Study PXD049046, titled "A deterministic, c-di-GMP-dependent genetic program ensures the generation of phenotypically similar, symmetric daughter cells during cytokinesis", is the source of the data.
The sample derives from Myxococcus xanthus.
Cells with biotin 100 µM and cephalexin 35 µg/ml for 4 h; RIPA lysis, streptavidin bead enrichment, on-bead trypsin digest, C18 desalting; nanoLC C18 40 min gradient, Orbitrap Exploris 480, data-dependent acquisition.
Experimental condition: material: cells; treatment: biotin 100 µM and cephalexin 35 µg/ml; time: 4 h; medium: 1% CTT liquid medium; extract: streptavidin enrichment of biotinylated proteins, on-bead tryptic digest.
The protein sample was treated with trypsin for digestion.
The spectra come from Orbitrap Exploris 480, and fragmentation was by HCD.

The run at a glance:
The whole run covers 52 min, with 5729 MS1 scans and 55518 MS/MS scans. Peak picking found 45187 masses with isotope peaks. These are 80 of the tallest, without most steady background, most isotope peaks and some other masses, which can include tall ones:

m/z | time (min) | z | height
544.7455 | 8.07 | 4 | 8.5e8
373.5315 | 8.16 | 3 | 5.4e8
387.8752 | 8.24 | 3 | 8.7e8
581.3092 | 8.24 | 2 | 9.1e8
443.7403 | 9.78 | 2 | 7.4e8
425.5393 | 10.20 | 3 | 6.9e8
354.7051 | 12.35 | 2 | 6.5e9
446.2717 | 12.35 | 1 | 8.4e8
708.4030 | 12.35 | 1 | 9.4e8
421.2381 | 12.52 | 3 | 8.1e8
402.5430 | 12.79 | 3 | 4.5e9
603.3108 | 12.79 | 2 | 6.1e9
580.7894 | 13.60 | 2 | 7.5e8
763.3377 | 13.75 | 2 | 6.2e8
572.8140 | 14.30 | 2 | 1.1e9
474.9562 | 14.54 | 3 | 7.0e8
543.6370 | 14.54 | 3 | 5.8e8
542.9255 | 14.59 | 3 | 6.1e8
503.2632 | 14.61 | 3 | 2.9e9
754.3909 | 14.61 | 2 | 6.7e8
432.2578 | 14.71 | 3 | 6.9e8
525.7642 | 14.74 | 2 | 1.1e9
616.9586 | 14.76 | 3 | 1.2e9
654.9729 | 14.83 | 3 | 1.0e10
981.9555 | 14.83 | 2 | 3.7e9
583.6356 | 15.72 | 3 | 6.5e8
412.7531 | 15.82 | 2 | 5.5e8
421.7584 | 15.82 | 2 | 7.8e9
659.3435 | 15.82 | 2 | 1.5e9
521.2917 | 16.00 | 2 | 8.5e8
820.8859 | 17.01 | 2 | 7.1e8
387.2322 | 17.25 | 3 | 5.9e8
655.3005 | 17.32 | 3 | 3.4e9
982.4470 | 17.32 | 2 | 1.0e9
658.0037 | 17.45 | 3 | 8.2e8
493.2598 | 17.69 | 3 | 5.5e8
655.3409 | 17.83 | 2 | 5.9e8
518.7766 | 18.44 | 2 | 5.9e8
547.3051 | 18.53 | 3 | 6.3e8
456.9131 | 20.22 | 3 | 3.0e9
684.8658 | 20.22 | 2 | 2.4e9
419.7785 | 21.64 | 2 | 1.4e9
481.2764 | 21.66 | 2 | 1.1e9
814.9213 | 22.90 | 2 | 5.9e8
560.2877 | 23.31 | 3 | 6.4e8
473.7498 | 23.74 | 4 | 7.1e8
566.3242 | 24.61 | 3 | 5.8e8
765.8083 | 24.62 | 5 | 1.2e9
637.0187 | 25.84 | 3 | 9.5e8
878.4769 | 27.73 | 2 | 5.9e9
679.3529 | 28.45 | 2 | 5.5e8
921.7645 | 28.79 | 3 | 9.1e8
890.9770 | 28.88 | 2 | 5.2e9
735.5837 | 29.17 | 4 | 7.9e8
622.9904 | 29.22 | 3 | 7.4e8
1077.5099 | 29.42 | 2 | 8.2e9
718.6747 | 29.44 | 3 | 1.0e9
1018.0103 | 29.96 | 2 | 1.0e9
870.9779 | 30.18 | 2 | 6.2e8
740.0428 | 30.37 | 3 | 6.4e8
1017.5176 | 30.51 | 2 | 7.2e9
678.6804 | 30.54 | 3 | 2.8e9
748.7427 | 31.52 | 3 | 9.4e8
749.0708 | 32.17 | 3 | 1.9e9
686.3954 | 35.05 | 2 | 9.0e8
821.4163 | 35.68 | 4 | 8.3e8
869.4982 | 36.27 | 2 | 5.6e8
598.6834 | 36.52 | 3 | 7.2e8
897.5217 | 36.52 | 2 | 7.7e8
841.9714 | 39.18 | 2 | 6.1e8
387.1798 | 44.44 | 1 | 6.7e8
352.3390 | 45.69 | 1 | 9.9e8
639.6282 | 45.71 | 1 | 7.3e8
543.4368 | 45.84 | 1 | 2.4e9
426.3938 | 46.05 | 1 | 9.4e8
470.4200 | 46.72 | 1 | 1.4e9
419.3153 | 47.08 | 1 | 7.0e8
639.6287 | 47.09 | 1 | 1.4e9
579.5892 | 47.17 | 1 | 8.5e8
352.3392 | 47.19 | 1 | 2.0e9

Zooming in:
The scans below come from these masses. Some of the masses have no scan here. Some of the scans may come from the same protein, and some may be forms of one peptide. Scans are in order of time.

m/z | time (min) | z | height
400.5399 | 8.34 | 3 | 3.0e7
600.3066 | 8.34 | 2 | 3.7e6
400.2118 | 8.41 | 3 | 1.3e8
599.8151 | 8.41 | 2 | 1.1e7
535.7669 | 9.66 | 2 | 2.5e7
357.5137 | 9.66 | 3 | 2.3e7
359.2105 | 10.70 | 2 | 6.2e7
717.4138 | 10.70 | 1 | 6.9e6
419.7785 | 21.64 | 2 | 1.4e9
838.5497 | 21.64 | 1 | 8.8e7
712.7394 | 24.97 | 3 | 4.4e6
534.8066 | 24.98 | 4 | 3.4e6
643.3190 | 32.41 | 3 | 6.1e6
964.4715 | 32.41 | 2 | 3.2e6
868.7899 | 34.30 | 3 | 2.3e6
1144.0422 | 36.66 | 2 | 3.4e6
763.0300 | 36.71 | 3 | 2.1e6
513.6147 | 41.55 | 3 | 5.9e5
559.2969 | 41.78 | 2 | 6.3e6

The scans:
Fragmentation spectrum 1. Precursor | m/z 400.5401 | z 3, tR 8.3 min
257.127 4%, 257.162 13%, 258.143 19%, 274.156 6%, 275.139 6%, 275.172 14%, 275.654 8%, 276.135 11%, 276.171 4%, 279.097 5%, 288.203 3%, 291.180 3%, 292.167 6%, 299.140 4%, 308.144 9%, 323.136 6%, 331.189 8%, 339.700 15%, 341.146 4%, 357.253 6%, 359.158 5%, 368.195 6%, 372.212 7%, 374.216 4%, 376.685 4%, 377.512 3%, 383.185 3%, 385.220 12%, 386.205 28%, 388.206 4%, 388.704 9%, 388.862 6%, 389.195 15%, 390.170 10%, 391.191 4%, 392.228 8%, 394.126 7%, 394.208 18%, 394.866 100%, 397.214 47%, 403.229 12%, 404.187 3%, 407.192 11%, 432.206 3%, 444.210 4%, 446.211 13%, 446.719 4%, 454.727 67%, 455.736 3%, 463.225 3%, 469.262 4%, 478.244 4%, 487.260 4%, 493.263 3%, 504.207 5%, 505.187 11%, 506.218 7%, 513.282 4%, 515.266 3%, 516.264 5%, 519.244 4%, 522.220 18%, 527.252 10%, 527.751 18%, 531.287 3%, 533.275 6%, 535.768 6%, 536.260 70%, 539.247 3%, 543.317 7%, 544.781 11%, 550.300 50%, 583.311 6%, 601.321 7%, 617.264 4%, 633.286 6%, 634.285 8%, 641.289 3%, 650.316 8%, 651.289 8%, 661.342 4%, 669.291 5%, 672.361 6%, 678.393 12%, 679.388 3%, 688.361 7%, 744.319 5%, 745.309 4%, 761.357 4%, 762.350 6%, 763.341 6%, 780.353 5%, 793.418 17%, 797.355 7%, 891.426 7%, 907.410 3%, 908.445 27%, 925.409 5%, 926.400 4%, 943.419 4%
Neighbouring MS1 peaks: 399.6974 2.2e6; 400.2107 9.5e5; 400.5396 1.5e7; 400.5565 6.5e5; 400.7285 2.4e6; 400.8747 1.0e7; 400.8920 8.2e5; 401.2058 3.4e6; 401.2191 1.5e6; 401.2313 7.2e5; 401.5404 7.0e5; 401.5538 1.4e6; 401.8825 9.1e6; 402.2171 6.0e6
Best hit: KYN[+0.9840]DKFQQK, probability 99%
From: Dihydrolipoyllysine-residue succinyltransferase component of 2-oxoglutarate dehydrogenase complex (sucB, Q1CZK2)
Peak identities:
mz,ion
257.162,y2-H2O
258.143,y2-NH3
274.156,b2-H2O
275.139,b2-NH3
275.172,y2
275.654,y4 2+
276.135,internal FQ
276.171,internal KF
279.097,internal YN[+0.9840]
292.167,b2
331.189,y5-NH3 2+
339.700,y5 2+
359.158,internal N[+0.9840]DK
385.220,y3-H2O
386.205,y3-NH3
388.206,y6-H2O 2+
388.704,y6-NH3 2+
390.170,b3-NH3
394.126,internal YN[+0.9840]D
394.866,prec-NH3 3+
397.214,y6 2+
403.229,y3
407.192,b3
446.211,y7-NH3 2+
454.727,y7 2+
463.225,b7 2+
504.207,b4-H2O
505.187,b4-NH3
522.220,b4
527.252,b8 2+
527.751,y8-NH3 2+
533.275,y4-NH3
536.260,y8 2+
550.300,y4
633.286,b5-NH3
650.316,b5
678.393,y5
780.353,b6-NH3
793.418,y6
891.426,y7-NH3
908.445,y7

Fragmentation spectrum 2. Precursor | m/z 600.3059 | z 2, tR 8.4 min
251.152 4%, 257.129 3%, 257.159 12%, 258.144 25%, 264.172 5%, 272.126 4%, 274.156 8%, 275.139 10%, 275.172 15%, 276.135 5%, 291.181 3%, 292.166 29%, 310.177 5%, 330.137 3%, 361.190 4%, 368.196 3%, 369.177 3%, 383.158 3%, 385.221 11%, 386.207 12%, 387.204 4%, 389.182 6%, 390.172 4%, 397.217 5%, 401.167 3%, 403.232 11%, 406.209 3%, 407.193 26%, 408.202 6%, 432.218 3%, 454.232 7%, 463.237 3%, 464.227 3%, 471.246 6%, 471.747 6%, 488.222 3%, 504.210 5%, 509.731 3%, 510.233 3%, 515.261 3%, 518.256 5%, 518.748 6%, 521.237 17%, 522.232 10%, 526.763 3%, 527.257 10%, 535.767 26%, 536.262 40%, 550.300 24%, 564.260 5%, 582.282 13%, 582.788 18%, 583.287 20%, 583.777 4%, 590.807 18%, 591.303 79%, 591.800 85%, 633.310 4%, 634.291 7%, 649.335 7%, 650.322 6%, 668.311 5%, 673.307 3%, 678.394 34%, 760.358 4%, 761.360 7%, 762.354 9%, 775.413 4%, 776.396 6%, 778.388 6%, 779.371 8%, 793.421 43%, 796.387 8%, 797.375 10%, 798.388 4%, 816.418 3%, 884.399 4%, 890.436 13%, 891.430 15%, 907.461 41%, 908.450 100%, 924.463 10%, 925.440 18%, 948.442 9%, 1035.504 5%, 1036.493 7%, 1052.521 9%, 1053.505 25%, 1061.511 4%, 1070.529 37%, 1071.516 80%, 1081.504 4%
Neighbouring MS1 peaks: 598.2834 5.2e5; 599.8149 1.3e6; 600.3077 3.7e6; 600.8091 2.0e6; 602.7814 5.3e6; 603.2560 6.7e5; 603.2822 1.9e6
The same neutral mass as scan 1, at another charge and at about the same time. The peaks in common include that scan's y2, y3, y4, y5, y6, y6 2+, y7 and y8 2+.
Best hit: KYN[+0.9840]DKFQQK, probability 65%; KYNDKFQQK selected as M+1, probability 35%
The 1 Da shift has two readings: isotope or deamidation.
From: Dihydrolipoyllysine-residue succinyltransferase component of 2-oxoglutarate dehydrogenase complex (sucB, Q1CZK2)
Peak identities, assuming the first:
mz,ion
257.159,y2-H2O
258.144,y2-NH3
264.172,a2
274.156,b2-H2O
275.139,b2-NH3
275.172,y2
276.135,internal FQ
292.166,b2
385.221,y3-H2O
386.207,y3-NH3
389.182,b3-H2O
390.172,b3-NH3
397.217,y6 2+
403.232,y3
407.193,b3
504.210,b4-H2O
518.256,b8-H2O 2+
518.748,b8-NH3 2+
527.257,b8 2+
536.262,y8 2+
550.300,y4
591.303,prec-H2O 2+
591.800,prec-NH3 2+
650.322,b5
678.394,y5
775.413,y6-H2O
776.396,y6-NH3
779.371,b6-H2O
793.421,y6
797.375,b6
890.436,y7-H2O
891.430,y7-NH3
908.450,y7
925.440,b7
1035.504,b8-H2O
1053.505,b8
1071.516,y8

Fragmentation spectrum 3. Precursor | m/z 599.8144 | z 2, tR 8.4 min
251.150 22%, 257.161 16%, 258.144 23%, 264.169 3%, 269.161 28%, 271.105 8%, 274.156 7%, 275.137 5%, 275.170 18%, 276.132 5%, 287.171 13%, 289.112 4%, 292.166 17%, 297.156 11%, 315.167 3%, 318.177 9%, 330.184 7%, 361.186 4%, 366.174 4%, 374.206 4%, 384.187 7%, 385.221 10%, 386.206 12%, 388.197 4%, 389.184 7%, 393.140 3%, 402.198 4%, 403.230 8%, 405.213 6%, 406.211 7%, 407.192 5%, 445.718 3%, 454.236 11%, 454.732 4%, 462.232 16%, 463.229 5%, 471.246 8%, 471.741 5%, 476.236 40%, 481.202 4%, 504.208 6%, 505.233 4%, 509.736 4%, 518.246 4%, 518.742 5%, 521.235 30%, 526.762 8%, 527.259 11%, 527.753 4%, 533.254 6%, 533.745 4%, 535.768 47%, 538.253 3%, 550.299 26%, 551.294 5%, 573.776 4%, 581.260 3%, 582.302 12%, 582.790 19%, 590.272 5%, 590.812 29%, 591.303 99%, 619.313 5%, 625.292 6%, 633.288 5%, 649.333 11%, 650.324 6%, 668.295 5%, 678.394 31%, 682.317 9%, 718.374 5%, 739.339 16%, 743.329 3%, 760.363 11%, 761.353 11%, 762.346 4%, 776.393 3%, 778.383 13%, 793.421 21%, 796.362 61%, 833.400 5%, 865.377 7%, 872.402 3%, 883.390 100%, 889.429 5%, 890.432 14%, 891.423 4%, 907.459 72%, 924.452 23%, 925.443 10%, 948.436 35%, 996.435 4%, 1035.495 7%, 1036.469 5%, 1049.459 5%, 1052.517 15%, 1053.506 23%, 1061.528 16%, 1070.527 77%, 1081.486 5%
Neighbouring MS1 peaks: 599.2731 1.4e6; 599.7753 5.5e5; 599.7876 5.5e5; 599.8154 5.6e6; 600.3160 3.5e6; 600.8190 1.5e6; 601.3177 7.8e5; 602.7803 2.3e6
Compared with scan 1, this peptide measures about 0.98 Da lighter. Recurring here: that scan's b2, y2, y3, y4, y5 and y6. Moved by the same mass, divided by the ion's charge: that scan's b3 to 406.211, b4 to 521.235, b5 to 649.333, b8 2+ to 526.762, y7 to 907.459.
Best hit: KYNDKFQQK, probability 99%
From: Dihydrolipoyllysine-residue succinyltransferase component of 2-oxoglutarate dehydrogenase complex (sucB, Q1CZK2)
Peak identities:
mz,ion
257.161,y2-H2O
258.144,y2-NH3
264.169,a2
274.156,b2-H2O
275.137,b2-NH3
275.170,y2
276.132,internal FQ
292.166,b2
385.221,y3-H2O
386.206,y3-NH3
388.197,b3-H2O
389.184,b3-NH3
393.140,internal YND
403.230,y3
406.211,b3
445.718,y7-NH3 2+
454.236,y7 2+
504.208,b4-NH3
518.246,b8-NH3 2+
521.235,b4
526.762,b8 2+
527.259,y8-NH3 2+
535.768,y8 2+
550.299,y4
590.812,prec-H2O 2+
591.303,prec-NH3 2+
649.333,b5
678.394,y5
776.393,y6-NH3
778.383,b6-H2O
793.421,y6
890.432,y7-NH3
907.459,y7
924.452,b7
1035.495,b8-NH3
1052.517,b8
1053.506,y8-NH3
1070.527,y8
Likely also present: GGSISGGGYGSGGGK (2+), giving b4 315.167, y4 318.177, b5 402.198, y5 405.213, y6 462.232, y7 625.292, y8 682.317, y9 739.339, y10 796.362, y11 883.390

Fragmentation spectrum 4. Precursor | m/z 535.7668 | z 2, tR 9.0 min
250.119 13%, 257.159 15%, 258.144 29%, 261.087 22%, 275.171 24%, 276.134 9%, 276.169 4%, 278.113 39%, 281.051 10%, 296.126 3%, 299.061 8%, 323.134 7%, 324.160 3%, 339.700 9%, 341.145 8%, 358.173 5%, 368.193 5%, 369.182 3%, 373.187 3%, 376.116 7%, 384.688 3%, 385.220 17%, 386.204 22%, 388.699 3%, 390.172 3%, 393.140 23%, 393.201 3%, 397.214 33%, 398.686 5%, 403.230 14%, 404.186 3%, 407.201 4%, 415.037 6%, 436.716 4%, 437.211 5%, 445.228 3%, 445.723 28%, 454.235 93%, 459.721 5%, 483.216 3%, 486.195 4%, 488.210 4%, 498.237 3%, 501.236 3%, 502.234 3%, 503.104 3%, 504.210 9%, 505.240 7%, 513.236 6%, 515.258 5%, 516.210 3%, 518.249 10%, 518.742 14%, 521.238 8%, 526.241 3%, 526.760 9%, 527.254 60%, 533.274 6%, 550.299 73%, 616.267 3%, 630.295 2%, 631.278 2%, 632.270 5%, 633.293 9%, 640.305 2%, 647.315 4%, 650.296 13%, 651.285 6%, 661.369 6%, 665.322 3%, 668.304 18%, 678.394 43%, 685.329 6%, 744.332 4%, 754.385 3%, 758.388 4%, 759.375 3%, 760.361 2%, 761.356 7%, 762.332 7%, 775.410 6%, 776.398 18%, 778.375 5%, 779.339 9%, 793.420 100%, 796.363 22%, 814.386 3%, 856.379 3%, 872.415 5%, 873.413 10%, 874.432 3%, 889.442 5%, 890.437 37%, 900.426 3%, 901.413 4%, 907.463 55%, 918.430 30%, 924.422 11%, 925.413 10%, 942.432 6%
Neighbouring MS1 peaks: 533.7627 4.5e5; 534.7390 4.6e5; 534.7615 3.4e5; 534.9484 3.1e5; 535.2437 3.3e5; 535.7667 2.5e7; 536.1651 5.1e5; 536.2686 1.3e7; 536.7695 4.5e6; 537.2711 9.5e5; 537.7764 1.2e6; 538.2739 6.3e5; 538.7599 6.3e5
Against scan 3, the neutral mass is about 128.10 Da lighter. The peaks in common include scan 3's y2, y3, y4, y5, y6, y7 and y7 2+. Shifted by that mass: scan 3's b3 to 278.113 (b2 here), b4 to 393.140 (b3 here), b5 to 521.238 (b4 here), b7 to 796.363 (b6 here), b8 to 924.422 (b7 here).
Best hit: YNDKFQQK, probability 99%
From: Dihydrolipoyllysine-residue succinyltransferase component of 2-oxoglutarate dehydrogenase complex (sucB, Q1CZK2)
Peak identities:
mz,ion
250.119,a2
257.159,y2-H2O
258.144,y2-NH3
261.087,b2-NH3
275.171,y2
276.134,internal FQ
276.169,internal KF
278.113,b2
339.700,y5 2+
358.173,internal NDK
376.116,b3-NH3
385.220,y3-H2O
386.204,y3-NH3
388.699,y6-NH3 2+
390.172,b6-NH3 2+
393.140,b3
397.214,y6 2+
398.686,b6 2+
403.230,y3
445.228,y7-H2O 2+
445.723,y7-NH3 2+
454.235,y7 2+
504.210,b4-NH3
505.240,internal NDKF
521.238,b4
526.760,prec-H2O 2+
527.254,prec-NH3 2+
533.274,y4-NH3
550.299,y4
640.305,a5
650.296,b5-H2O
661.369,y5-NH3
668.304,b5
678.394,y5
775.410,y6-H2O
776.398,y6-NH3
779.339,b6-NH3
793.420,y6
796.363,b6
890.437,y7-NH3
907.463,y7
924.422,b7

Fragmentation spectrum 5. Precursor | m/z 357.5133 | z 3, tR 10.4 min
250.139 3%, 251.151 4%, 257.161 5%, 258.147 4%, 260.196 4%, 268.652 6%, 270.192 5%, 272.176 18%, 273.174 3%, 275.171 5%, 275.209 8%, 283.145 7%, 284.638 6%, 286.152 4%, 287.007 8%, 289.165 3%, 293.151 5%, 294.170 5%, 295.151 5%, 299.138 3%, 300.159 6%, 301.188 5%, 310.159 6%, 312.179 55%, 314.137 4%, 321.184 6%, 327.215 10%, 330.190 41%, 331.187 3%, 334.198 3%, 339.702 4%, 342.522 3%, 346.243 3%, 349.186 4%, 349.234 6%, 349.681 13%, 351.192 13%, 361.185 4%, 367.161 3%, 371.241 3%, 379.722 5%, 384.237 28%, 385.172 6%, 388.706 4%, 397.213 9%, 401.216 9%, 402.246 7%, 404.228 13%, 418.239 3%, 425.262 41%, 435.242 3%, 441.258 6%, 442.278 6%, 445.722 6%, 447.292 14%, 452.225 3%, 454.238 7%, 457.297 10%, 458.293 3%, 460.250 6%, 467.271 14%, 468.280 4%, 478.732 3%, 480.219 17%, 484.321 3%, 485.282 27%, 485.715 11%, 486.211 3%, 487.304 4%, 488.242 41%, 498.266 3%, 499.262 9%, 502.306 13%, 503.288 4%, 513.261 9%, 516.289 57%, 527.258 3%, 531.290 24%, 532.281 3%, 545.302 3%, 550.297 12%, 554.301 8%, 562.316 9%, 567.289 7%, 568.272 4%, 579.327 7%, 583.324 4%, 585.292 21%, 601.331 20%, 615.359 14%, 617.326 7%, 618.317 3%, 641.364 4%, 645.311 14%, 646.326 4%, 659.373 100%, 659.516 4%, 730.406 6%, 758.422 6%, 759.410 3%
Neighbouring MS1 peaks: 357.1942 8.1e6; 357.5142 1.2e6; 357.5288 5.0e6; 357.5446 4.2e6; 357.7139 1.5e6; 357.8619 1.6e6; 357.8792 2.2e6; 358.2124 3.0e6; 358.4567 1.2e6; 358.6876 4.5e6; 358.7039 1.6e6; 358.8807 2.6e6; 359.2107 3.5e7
The same neutral mass as scan 4, in a different charge state. Shared peaks include that scan's y2, y4, y5 2+, y6 2+ and y7 2+.
Best hit: YNDKFQQK, probability 90%
From: Dihydrolipoyllysine-residue succinyltransferase component of 2-oxoglutarate dehydrogenase complex (sucB, Q1CZK2)
Peak identities:
mz,ion
257.161,y2-H2O
258.147,y2-NH3
275.171,y2
331.187,y5-NH3 2+
339.702,y5 2+
397.213,y6 2+
445.722,y7-NH3 2+
454.238,y7 2+
550.297,y4
Likely also present: RLGGTC[+57.0215]LHR (3+), giving b2 270.192, y2 312.179, b3 327.215, b4 384.237, y3 425.262, b5 485.282, y4 585.292, b6 645.311

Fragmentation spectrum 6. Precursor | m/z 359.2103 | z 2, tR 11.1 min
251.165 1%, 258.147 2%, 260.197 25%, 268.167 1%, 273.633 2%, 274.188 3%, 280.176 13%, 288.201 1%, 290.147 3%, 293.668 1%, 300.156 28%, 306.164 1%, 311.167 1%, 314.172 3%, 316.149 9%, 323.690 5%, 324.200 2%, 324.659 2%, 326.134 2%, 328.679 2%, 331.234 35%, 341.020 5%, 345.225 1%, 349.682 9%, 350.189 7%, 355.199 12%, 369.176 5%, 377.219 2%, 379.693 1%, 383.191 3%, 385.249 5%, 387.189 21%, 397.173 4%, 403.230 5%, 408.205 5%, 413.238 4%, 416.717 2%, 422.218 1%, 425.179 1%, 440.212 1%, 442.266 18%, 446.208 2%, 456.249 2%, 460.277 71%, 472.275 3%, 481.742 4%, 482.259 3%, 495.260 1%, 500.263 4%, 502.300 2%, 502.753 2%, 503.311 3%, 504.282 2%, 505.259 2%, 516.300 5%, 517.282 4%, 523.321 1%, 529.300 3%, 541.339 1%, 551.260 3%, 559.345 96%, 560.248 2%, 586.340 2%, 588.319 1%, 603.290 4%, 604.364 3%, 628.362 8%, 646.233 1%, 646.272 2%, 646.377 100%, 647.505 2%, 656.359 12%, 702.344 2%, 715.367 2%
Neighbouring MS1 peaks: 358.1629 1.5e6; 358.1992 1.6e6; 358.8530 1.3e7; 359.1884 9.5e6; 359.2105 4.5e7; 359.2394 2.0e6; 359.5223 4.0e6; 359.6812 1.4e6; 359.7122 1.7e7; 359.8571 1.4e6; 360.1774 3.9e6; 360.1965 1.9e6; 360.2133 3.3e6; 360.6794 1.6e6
Best hit: ASVEALK, probability 95%
From: Dihydrolipoyllysine-residue succinyltransferase component of 2-oxoglutarate dehydrogenase complex (sucB, Q1CZK2)
Peak identities:
mz,ion
258.147,b3
260.197,y2
280.176,y5 2+
300.156,internal VEA
314.172,internal EAL
316.149,internal SVE
323.690,y6 2+
331.234,y3
369.176,b4-H2O
387.189,b4
413.238,internal VEAL
440.212,b5-H2O
442.266,y4-H2O
460.277,y4
541.339,y5-H2O
559.345,y5
628.362,y6-H2O
646.377,y6

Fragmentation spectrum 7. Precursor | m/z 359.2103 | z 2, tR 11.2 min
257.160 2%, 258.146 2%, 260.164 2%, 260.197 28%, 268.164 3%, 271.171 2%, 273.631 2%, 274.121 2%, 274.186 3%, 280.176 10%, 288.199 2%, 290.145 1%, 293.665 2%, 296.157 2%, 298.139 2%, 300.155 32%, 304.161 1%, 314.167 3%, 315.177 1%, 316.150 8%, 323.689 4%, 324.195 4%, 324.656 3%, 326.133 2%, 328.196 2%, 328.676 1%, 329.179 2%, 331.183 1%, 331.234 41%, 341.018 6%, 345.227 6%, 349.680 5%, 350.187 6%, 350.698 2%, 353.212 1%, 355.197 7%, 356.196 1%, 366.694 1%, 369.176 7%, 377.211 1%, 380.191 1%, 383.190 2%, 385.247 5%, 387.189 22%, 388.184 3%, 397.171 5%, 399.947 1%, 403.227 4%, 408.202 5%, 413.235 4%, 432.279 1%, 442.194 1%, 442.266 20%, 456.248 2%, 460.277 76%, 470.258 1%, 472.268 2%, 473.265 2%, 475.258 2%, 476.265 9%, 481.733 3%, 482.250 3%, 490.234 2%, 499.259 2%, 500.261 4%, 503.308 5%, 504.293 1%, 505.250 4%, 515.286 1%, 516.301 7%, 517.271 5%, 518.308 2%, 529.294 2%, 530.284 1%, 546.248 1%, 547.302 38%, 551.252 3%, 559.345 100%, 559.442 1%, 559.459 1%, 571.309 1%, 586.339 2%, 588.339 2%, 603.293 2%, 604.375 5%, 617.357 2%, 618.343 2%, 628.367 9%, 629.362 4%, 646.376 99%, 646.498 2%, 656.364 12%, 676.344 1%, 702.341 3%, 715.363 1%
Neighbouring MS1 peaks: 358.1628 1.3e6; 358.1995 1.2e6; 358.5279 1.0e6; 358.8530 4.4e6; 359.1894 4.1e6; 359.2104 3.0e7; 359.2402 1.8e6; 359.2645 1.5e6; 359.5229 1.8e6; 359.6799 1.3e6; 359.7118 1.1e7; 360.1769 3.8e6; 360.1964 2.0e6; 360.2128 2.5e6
Same precursor as scan 6 and at about the same time. Shared peaks include that scan's b4, y2, y3, y4, y5, y5 2+, y6 and y6 2+.
Best hit: ASVEALK, probability 99%
From: Dihydrolipoyllysine-residue succinyltransferase component of 2-oxoglutarate dehydrogenase complex (sucB, Q1CZK2)
Peak identities:
mz,ion
258.146,b3
260.197,y2
271.171,y5-H2O 2+
280.176,y5 2+
298.139,internal SVE-H2O
300.155,internal VEA
315.177,y6-NH3 2+
316.150,internal SVE
323.689,y6 2+
331.234,y3
350.698,prec-NH3 2+
369.176,b4-H2O
387.189,b4
442.266,y4-H2O
460.277,y4
559.345,y5
571.309,b6
628.367,y6-H2O
646.376,y6

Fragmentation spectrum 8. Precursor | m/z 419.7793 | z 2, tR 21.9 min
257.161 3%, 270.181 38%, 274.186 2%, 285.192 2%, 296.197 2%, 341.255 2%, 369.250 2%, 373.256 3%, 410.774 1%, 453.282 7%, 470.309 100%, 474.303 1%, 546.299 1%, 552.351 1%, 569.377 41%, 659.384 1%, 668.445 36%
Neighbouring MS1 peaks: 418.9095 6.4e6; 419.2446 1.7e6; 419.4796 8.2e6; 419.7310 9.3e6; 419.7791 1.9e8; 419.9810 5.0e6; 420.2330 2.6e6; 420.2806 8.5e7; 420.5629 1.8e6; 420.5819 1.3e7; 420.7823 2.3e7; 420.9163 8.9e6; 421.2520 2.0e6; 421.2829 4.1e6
Best hit: GLVVPVVR, probability 99%
From: Dihydrolipoyllysine-residue succinyltransferase component of 2-oxoglutarate dehydrogenase complex (sucB, Q1CZK2)
Peak identities:
mz,ion
257.161,y2-NH3
270.181,b3
274.186,y2
285.192,y5 2+
296.197,internal VVP
341.255,a4
369.250,b4
373.256,y3
410.774,prec-H2O 2+
453.282,y4-NH3
470.309,y4
552.351,y5-NH3
569.377,y5
668.445,y6

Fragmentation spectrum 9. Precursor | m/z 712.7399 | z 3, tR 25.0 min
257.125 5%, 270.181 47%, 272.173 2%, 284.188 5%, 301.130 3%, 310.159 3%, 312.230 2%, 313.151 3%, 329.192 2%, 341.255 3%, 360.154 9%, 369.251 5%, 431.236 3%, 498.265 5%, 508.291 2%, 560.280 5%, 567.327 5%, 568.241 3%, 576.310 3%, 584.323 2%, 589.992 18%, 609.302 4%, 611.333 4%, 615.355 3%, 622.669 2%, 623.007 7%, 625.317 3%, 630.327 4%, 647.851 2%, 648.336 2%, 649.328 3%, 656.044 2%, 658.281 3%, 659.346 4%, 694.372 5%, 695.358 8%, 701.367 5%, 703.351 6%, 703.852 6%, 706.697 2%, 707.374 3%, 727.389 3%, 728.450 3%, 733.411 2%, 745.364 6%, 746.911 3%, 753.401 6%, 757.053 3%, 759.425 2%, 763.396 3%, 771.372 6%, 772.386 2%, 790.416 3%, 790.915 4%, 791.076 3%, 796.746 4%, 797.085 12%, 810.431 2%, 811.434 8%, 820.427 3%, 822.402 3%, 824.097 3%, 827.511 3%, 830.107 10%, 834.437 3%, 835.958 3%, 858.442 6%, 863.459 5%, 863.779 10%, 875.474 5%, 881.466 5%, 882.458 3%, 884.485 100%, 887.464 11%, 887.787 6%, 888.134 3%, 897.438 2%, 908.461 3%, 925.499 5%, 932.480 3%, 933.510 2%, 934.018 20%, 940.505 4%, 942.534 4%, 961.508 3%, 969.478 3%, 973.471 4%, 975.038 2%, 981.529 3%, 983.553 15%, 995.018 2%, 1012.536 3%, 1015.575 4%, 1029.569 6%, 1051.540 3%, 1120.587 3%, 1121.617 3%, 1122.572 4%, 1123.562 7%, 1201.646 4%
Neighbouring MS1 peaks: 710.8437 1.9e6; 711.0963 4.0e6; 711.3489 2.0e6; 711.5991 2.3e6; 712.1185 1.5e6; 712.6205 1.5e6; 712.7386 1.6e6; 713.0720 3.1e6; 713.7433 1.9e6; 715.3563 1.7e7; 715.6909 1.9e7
Compared with scan 8, the neutral mass is about 1297.65 Da heavier. Recurring here: that scan's b3 and b4. Shifted by that mass, divided by the ion's charge: scan 8's y5 2+ to 934.018 (y17 2+ here).
Best hit: GLVVPVVRN[+0.9840]ADKQGLAELEK, probability 85%
From: Dihydrolipoyllysine-residue succinyltransferase component of 2-oxoglutarate dehydrogenase complex (sucB, Q1CZK2)
Peak identities:
mz,ion
270.181,b3
312.230,internal LVV
341.255,a4
369.251,b4
508.291,y9 2+
567.327,internal PVVRN[+0.9840]
759.425,y7
835.958,y15 2+
875.474,y16-H2O 2+
884.485,y16 2+
925.499,y17-NH3 2+
934.018,y17 2+
975.038,y18-NH3 2+
983.553,y18 2+
1015.575,y9
1201.646,y11

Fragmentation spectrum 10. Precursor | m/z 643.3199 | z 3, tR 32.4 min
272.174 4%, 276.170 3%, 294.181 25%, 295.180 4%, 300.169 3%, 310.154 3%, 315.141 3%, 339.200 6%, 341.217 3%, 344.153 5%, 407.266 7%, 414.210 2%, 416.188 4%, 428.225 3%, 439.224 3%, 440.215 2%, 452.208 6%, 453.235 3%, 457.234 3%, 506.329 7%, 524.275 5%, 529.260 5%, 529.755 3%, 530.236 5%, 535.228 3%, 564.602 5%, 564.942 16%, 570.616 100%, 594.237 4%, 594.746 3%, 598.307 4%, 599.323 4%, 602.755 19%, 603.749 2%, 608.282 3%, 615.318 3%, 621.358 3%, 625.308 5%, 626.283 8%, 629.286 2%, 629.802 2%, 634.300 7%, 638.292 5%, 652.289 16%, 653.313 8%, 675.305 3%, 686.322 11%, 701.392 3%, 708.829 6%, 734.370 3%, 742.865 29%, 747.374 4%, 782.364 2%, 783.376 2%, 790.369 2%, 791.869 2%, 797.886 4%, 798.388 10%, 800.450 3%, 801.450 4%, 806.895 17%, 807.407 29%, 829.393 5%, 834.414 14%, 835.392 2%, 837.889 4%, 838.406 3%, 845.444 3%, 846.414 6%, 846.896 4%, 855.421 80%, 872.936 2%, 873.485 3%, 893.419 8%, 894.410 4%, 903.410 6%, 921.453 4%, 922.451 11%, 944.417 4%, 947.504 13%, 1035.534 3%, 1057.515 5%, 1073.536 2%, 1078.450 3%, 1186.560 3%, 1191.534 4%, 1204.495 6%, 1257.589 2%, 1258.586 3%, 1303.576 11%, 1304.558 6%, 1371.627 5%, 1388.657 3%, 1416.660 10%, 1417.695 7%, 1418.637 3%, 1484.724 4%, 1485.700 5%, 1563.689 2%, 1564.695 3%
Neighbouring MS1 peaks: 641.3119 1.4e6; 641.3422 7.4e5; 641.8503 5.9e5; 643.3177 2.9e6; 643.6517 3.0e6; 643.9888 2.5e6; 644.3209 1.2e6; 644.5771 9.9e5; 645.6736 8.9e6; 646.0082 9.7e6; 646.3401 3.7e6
Best hit: AFPQINAEIDGEDVIFK, carrying a sodium ion in place of a proton (+21.982 Da) at an undetermined site, probability 90%
From: Dihydrolipoyllysine-residue succinyltransferase component of 2-oxoglutarate dehydrogenase complex (sucB, Q1CZK2)
Peak identities:
mz,ion
276.170,y2-H2O
294.181,y2
339.200,internal PQI
407.266,y3
506.329,y4
529.260,y9 2+
570.616,y15 3+
621.358,y5
686.322,y12 2+
742.865,y13 2+
797.886,y14-H2O 2+
798.388,y14-NH3 2+
806.895,y14 2+
829.393,y7
846.414,y15-H2O 2+
846.896,y15-NH3 2+
855.421,y15 2+
944.417,y8
1057.515,y9
1186.560,y10
1257.589,y11
1258.586,y11 13C
1371.627,y12
1484.724,y13

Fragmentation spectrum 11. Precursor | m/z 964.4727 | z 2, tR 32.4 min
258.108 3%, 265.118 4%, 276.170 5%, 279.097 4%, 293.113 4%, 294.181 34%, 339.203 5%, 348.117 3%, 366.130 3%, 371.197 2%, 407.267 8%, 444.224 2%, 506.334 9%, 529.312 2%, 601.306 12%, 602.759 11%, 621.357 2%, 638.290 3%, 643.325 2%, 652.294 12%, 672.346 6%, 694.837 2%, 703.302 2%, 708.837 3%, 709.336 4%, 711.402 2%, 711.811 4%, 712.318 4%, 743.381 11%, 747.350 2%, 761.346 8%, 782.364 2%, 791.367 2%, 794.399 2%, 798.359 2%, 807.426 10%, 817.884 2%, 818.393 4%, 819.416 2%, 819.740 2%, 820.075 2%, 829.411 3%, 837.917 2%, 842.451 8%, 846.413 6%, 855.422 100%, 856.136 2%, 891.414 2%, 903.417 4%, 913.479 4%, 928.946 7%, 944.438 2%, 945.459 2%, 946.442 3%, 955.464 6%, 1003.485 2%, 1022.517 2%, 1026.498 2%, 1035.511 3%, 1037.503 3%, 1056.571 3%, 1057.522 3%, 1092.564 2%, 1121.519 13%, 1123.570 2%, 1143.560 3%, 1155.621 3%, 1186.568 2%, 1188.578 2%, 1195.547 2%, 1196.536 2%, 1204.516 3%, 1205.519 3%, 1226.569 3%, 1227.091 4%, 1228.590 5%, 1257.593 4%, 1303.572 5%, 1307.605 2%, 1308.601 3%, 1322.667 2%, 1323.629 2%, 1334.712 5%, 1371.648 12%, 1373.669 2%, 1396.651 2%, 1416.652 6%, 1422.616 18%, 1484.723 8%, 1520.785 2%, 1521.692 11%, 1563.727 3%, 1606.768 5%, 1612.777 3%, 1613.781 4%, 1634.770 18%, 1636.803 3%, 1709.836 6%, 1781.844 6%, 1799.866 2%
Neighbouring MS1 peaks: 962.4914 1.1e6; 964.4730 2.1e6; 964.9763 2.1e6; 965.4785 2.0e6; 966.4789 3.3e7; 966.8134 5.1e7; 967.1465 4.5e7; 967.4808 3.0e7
Same neutral mass as scan 10, in a different charge state and at about the same time. A modification may sit on another residue here, which would move the fragments between the two sites. Recurring here: that scan's y5, y8, y9, y10, y11, y12, y13 and y15 2+.
Best hit: AFPQINAEIDGEDVIFK, carrying a sodium ion in place of a proton (+21.982 Da) at an undetermined site, probability 90%
From: Dihydrolipoyllysine-residue succinyltransferase component of 2-oxoglutarate dehydrogenase complex (sucB, Q1CZK2)
Peak identities:
mz,ion
276.170,y2-H2O
294.181,y2
339.203,internal PQI
407.267,y3
444.224,b4
506.334,y4
621.357,y5
807.426,y7
846.413,y15-H2O 2+
855.422,y15 2+
928.946,y16 2+
944.438,y8
955.464,prec-H2O 2+
1057.522,y9
1121.519,b10
1186.568,y10
1257.593,y11
1307.605,b12
1308.601,b12 13C
1371.648,y12
1422.616,b13
1484.723,y13
1521.692,b14
1606.768,a15
1612.777,y14
1613.781,y14 13C
1634.770,b15
1709.836,y15
1781.844,b16

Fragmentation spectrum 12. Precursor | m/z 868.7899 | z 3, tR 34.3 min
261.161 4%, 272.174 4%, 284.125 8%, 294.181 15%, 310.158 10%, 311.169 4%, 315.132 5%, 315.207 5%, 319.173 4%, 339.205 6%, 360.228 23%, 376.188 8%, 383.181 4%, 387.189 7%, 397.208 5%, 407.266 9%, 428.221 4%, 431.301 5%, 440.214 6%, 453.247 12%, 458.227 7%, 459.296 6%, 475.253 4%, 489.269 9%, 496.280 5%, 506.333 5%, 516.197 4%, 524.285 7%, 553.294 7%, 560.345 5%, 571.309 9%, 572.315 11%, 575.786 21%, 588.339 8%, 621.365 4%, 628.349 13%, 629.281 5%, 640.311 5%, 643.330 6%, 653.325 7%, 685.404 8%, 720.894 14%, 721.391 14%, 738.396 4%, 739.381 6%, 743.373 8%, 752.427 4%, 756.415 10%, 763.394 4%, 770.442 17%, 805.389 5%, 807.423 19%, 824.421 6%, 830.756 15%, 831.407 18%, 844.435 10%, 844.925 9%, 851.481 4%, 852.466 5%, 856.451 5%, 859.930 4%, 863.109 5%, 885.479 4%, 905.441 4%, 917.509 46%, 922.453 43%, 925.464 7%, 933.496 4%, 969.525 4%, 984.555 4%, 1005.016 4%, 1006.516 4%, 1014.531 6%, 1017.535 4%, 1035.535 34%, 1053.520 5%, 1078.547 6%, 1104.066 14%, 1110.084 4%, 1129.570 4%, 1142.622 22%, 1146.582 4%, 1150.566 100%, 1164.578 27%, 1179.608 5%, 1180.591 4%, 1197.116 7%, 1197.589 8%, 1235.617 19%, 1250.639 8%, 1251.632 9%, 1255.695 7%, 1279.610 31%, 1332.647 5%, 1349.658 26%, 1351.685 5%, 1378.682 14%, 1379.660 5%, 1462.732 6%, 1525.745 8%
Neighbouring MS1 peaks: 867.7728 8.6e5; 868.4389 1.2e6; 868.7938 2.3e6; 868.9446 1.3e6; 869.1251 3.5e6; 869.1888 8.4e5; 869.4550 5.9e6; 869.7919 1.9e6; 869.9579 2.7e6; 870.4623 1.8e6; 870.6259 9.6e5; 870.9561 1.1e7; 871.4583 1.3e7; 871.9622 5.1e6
Compared with scan 10, the neutral mass is about 676.41 Da heavier. Recurring here: scan 10's y2, y3, y4 and y5.
Best hit: ASVEALKAFPQINAEIDGEDVIFK, probability 99%
From: Dihydrolipoyllysine-residue succinyltransferase component of 2-oxoglutarate dehydrogenase complex (sucB, Q1CZK2)
Peak identities:
mz,ion
294.181,y2
315.132,internal NAE
339.205,internal PQI
387.189,b4
407.266,y3
440.214,b5-H2O
453.247,internal PQIN
458.227,b5
475.253,internal DVIF
506.333,y4
524.285,internal PQINA
553.294,b6-H2O
571.309,b6
621.365,y5
628.349,b12 2+
653.325,internal PQINAE
720.894,b14 2+
721.391,b14 2+ 13C
752.427,b8-H2O
770.442,b8
807.423,y7
844.435,y15 2+
863.109,prec-NH3 3+
917.509,b9
922.453,y8
1017.535,y18 2+
1035.535,y9
1142.622,b11
1146.582,y10-H2O
1164.578,y10
1235.617,y11
1255.695,b12
1332.647,y12-NH3
1349.658,y12
1462.732,y13
Likely also present: VLFVEPQTFMNLSGR (2+), giving y3 319.173, b3 360.228, b4 459.296, b5 588.339, y9 1053.520, y10 1150.566, y11 1279.610, y12 1378.682, y13 1525.745

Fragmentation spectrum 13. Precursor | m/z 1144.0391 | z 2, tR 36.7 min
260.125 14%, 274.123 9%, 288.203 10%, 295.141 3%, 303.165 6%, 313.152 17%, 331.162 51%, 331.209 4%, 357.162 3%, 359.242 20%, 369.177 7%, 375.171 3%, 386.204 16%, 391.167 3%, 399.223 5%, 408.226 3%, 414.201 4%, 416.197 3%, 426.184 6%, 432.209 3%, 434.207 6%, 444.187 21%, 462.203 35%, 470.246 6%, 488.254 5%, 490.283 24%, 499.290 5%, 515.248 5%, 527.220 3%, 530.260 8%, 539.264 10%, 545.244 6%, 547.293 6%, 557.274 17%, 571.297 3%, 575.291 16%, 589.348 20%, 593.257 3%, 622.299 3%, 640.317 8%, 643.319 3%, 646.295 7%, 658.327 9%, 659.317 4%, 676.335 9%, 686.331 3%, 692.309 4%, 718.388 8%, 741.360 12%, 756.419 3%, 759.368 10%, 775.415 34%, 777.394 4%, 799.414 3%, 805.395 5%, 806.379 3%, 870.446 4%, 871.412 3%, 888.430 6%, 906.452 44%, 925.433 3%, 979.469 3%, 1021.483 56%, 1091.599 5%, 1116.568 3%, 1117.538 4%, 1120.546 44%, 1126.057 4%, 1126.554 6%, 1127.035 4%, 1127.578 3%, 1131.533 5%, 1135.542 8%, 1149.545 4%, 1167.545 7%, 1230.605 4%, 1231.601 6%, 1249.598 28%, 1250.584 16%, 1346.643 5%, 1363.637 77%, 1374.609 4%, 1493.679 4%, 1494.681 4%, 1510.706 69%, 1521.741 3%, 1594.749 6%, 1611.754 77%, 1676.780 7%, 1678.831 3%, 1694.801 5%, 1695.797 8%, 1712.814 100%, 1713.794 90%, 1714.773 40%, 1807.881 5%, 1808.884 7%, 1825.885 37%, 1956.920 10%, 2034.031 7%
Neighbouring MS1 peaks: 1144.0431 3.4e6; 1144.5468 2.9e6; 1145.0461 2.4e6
Best hit: STAAMLTTFNEVDMGEVMALR, probability 99%
From: Dihydrolipoyllysine-residue succinyltransferase component of 2-oxoglutarate dehydrogenase complex (sucB, Q1CZK2)
Peak identities:
mz,ion
260.125,b3
274.123,internal AAM
288.203,y2
303.165,a4
313.152,b4-H2O
331.162,b4
359.242,y3
375.171,internal TAAM
434.207,a5
444.187,b5-H2O
462.203,b5
490.283,y4
547.293,a6
557.274,b6-H2O
575.291,b6
589.348,y5
658.327,b7-H2O
676.335,b7
718.388,y6
759.368,b8-H2O
775.415,y7
777.394,b8
806.379,y14 2+
906.452,y8
1021.483,y9
1120.546,y10
1135.542,prec-NH3 2+
1149.545,b11-H2O
1167.545,b11
1231.601,y11-H2O
1249.598,y11
1363.637,y12
1493.679,y13-NH3
1494.681,b14-H2O
1510.706,y13
1594.749,y14-NH3
1611.754,y14
1694.801,y15-H2O
1695.797,y15-NH3
1712.814,y15
1807.881,y16-H2O
1808.884,y16-NH3
1825.885,y16
1956.920,y17

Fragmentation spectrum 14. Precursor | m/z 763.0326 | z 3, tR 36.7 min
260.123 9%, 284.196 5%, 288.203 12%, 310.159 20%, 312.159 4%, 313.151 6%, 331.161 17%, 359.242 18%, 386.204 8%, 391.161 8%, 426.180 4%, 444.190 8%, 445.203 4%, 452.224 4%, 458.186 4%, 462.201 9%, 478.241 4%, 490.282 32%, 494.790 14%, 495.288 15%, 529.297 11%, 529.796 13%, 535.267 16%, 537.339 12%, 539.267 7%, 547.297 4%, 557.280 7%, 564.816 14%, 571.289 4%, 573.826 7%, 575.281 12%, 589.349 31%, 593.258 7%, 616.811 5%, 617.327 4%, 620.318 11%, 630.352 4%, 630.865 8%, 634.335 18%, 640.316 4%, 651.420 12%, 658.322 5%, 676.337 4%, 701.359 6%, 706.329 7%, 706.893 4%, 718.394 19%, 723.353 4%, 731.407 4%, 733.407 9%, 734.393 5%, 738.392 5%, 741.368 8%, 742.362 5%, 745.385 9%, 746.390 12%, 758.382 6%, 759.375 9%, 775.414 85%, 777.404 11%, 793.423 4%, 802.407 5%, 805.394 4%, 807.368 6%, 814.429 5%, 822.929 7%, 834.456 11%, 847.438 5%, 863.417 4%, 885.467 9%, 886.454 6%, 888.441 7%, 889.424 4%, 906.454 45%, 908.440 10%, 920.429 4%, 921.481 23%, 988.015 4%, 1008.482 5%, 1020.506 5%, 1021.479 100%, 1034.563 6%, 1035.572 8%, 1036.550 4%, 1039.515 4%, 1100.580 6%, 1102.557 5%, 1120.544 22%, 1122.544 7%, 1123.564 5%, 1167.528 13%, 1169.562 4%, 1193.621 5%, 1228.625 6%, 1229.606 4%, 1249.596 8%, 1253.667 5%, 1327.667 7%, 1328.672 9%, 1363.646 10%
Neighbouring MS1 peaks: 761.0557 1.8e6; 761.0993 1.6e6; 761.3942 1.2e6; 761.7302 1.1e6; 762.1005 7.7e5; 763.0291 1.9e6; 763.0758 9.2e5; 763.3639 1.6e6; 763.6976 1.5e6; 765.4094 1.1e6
Same neutral mass as scan 13, at another charge and at about the same time. Shared peaks include scan 13's y5, y6, y7, y8, y9, y10, y11 and y12.
Best hit: STAAMLTTFNEVDMGEVMALR, probability 99%
From: Dihydrolipoyllysine-residue succinyltransferase component of 2-oxoglutarate dehydrogenase complex (sucB, Q1CZK2)
Peak identities:
mz,ion
260.123,b3
288.203,y2
313.151,b4-H2O
331.161,b4
359.242,y3
391.161,internal FNE
444.190,b5-H2O
458.186,internal NEVD
462.201,b5
490.282,y4
557.280,b6-H2O
575.281,b6
589.349,y5
658.322,b7-H2O
676.337,b7
701.359,y6-NH3
718.394,y6
758.382,y7-NH3
759.375,b8-H2O
775.414,y7
888.441,y8-H2O
889.424,y8-NH3
906.454,y8
1021.479,y9
1120.544,y10
1167.528,b11
1249.596,y11
1363.646,y12

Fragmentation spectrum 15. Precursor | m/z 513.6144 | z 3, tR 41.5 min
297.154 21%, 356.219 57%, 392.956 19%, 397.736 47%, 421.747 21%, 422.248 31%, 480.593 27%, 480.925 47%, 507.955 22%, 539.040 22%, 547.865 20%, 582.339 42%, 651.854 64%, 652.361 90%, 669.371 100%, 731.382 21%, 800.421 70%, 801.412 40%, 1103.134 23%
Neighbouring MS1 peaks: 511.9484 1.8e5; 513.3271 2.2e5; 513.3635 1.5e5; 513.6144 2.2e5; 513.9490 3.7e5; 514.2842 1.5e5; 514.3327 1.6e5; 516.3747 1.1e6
Best hit: HGVKLGFMSFFIR, probability 90%
From: Dihydrolipoyllysine-residue succinyltransferase component of 2-oxoglutarate dehydrogenase complex (sucB, Q1CZK2)
Peak identities:
mz,ion
422.248,b4
582.339,y4
669.371,y5
800.421,y6

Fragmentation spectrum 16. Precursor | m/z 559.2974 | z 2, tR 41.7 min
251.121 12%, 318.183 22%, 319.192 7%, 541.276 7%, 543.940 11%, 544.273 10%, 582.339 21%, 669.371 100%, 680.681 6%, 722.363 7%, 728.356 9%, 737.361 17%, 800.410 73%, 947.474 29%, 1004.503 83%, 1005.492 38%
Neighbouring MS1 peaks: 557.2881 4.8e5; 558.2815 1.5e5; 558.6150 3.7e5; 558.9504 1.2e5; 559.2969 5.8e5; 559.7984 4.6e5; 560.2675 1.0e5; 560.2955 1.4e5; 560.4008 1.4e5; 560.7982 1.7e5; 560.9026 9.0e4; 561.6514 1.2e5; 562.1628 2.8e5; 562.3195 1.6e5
Relative to scan 15, this peptide measures about 421.24 Da lighter. Shared peaks include that scan's y4, y5 and y6.
Best hit: LGFMSFFIR, probability 99%
From: Dihydrolipoyllysine-residue succinyltransferase component of 2-oxoglutarate dehydrogenase complex (sucB, Q1CZK2)
Peak identities:
mz,ion
318.183,b3
582.339,y4
669.371,y5
800.410,y6
947.474,y7
1004.503,y8

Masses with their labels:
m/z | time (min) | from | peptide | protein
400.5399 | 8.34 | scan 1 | KYN[+0.9840]DKFQQK | sucB
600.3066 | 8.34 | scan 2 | KYN[+0.9840]DKFQQK (uncertain) | sucB
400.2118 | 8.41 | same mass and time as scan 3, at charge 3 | KYNDKFQQK | sucB
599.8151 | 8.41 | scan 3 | KYNDKFQQK | sucB
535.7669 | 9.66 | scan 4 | YNDKFQQK | sucB
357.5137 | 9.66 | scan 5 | YNDKFQQK | sucB
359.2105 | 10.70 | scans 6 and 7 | ASVEALK | sucB
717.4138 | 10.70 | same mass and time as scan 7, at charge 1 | ASVEALK | sucB
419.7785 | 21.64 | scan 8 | GLVVPVVR | sucB
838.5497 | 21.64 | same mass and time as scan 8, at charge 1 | GLVVPVVR | sucB
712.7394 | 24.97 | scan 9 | GLVVPVVRN[+0.9840]ADKQGLAELEK | sucB
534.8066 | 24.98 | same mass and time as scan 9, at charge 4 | GLVVPVVRN[+0.9840]ADKQGLAELEK | sucB
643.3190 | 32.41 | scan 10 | AFPQINAEIDGEDVIFK with a sodium ion in place of a proton (+21.982 Da); the site is not settled | sucB
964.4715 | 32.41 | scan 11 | AFPQINAEIDGEDVIFK, carrying a sodium ion in place of a proton (+21.982 Da) at an undetermined site | sucB
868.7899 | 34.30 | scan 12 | ASVEALKAFPQINAEIDGEDVIFK | sucB
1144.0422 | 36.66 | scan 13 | STAAMLTTFNEVDMGEVMALR | sucB
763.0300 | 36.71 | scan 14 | STAAMLTTFNEVDMGEVMALR | sucB
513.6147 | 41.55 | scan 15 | HGVKLGFMSFFIR | sucB
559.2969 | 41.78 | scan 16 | LGFMSFFIR | sucB

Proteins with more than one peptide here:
- Scans 1, 2, 3, 4, 5, 6, 7, 8, 9, 10, 11, 12, 13, 14, 15 and 16: 10 peptides of Dihydrolipoyllysine-residue succinyltransferase component of 2-oxoglutarate dehydrogenase complex (sucB, Q1CZK2). These scans cover residues 190-210, 212-257 and 271-290 of its 398 residues.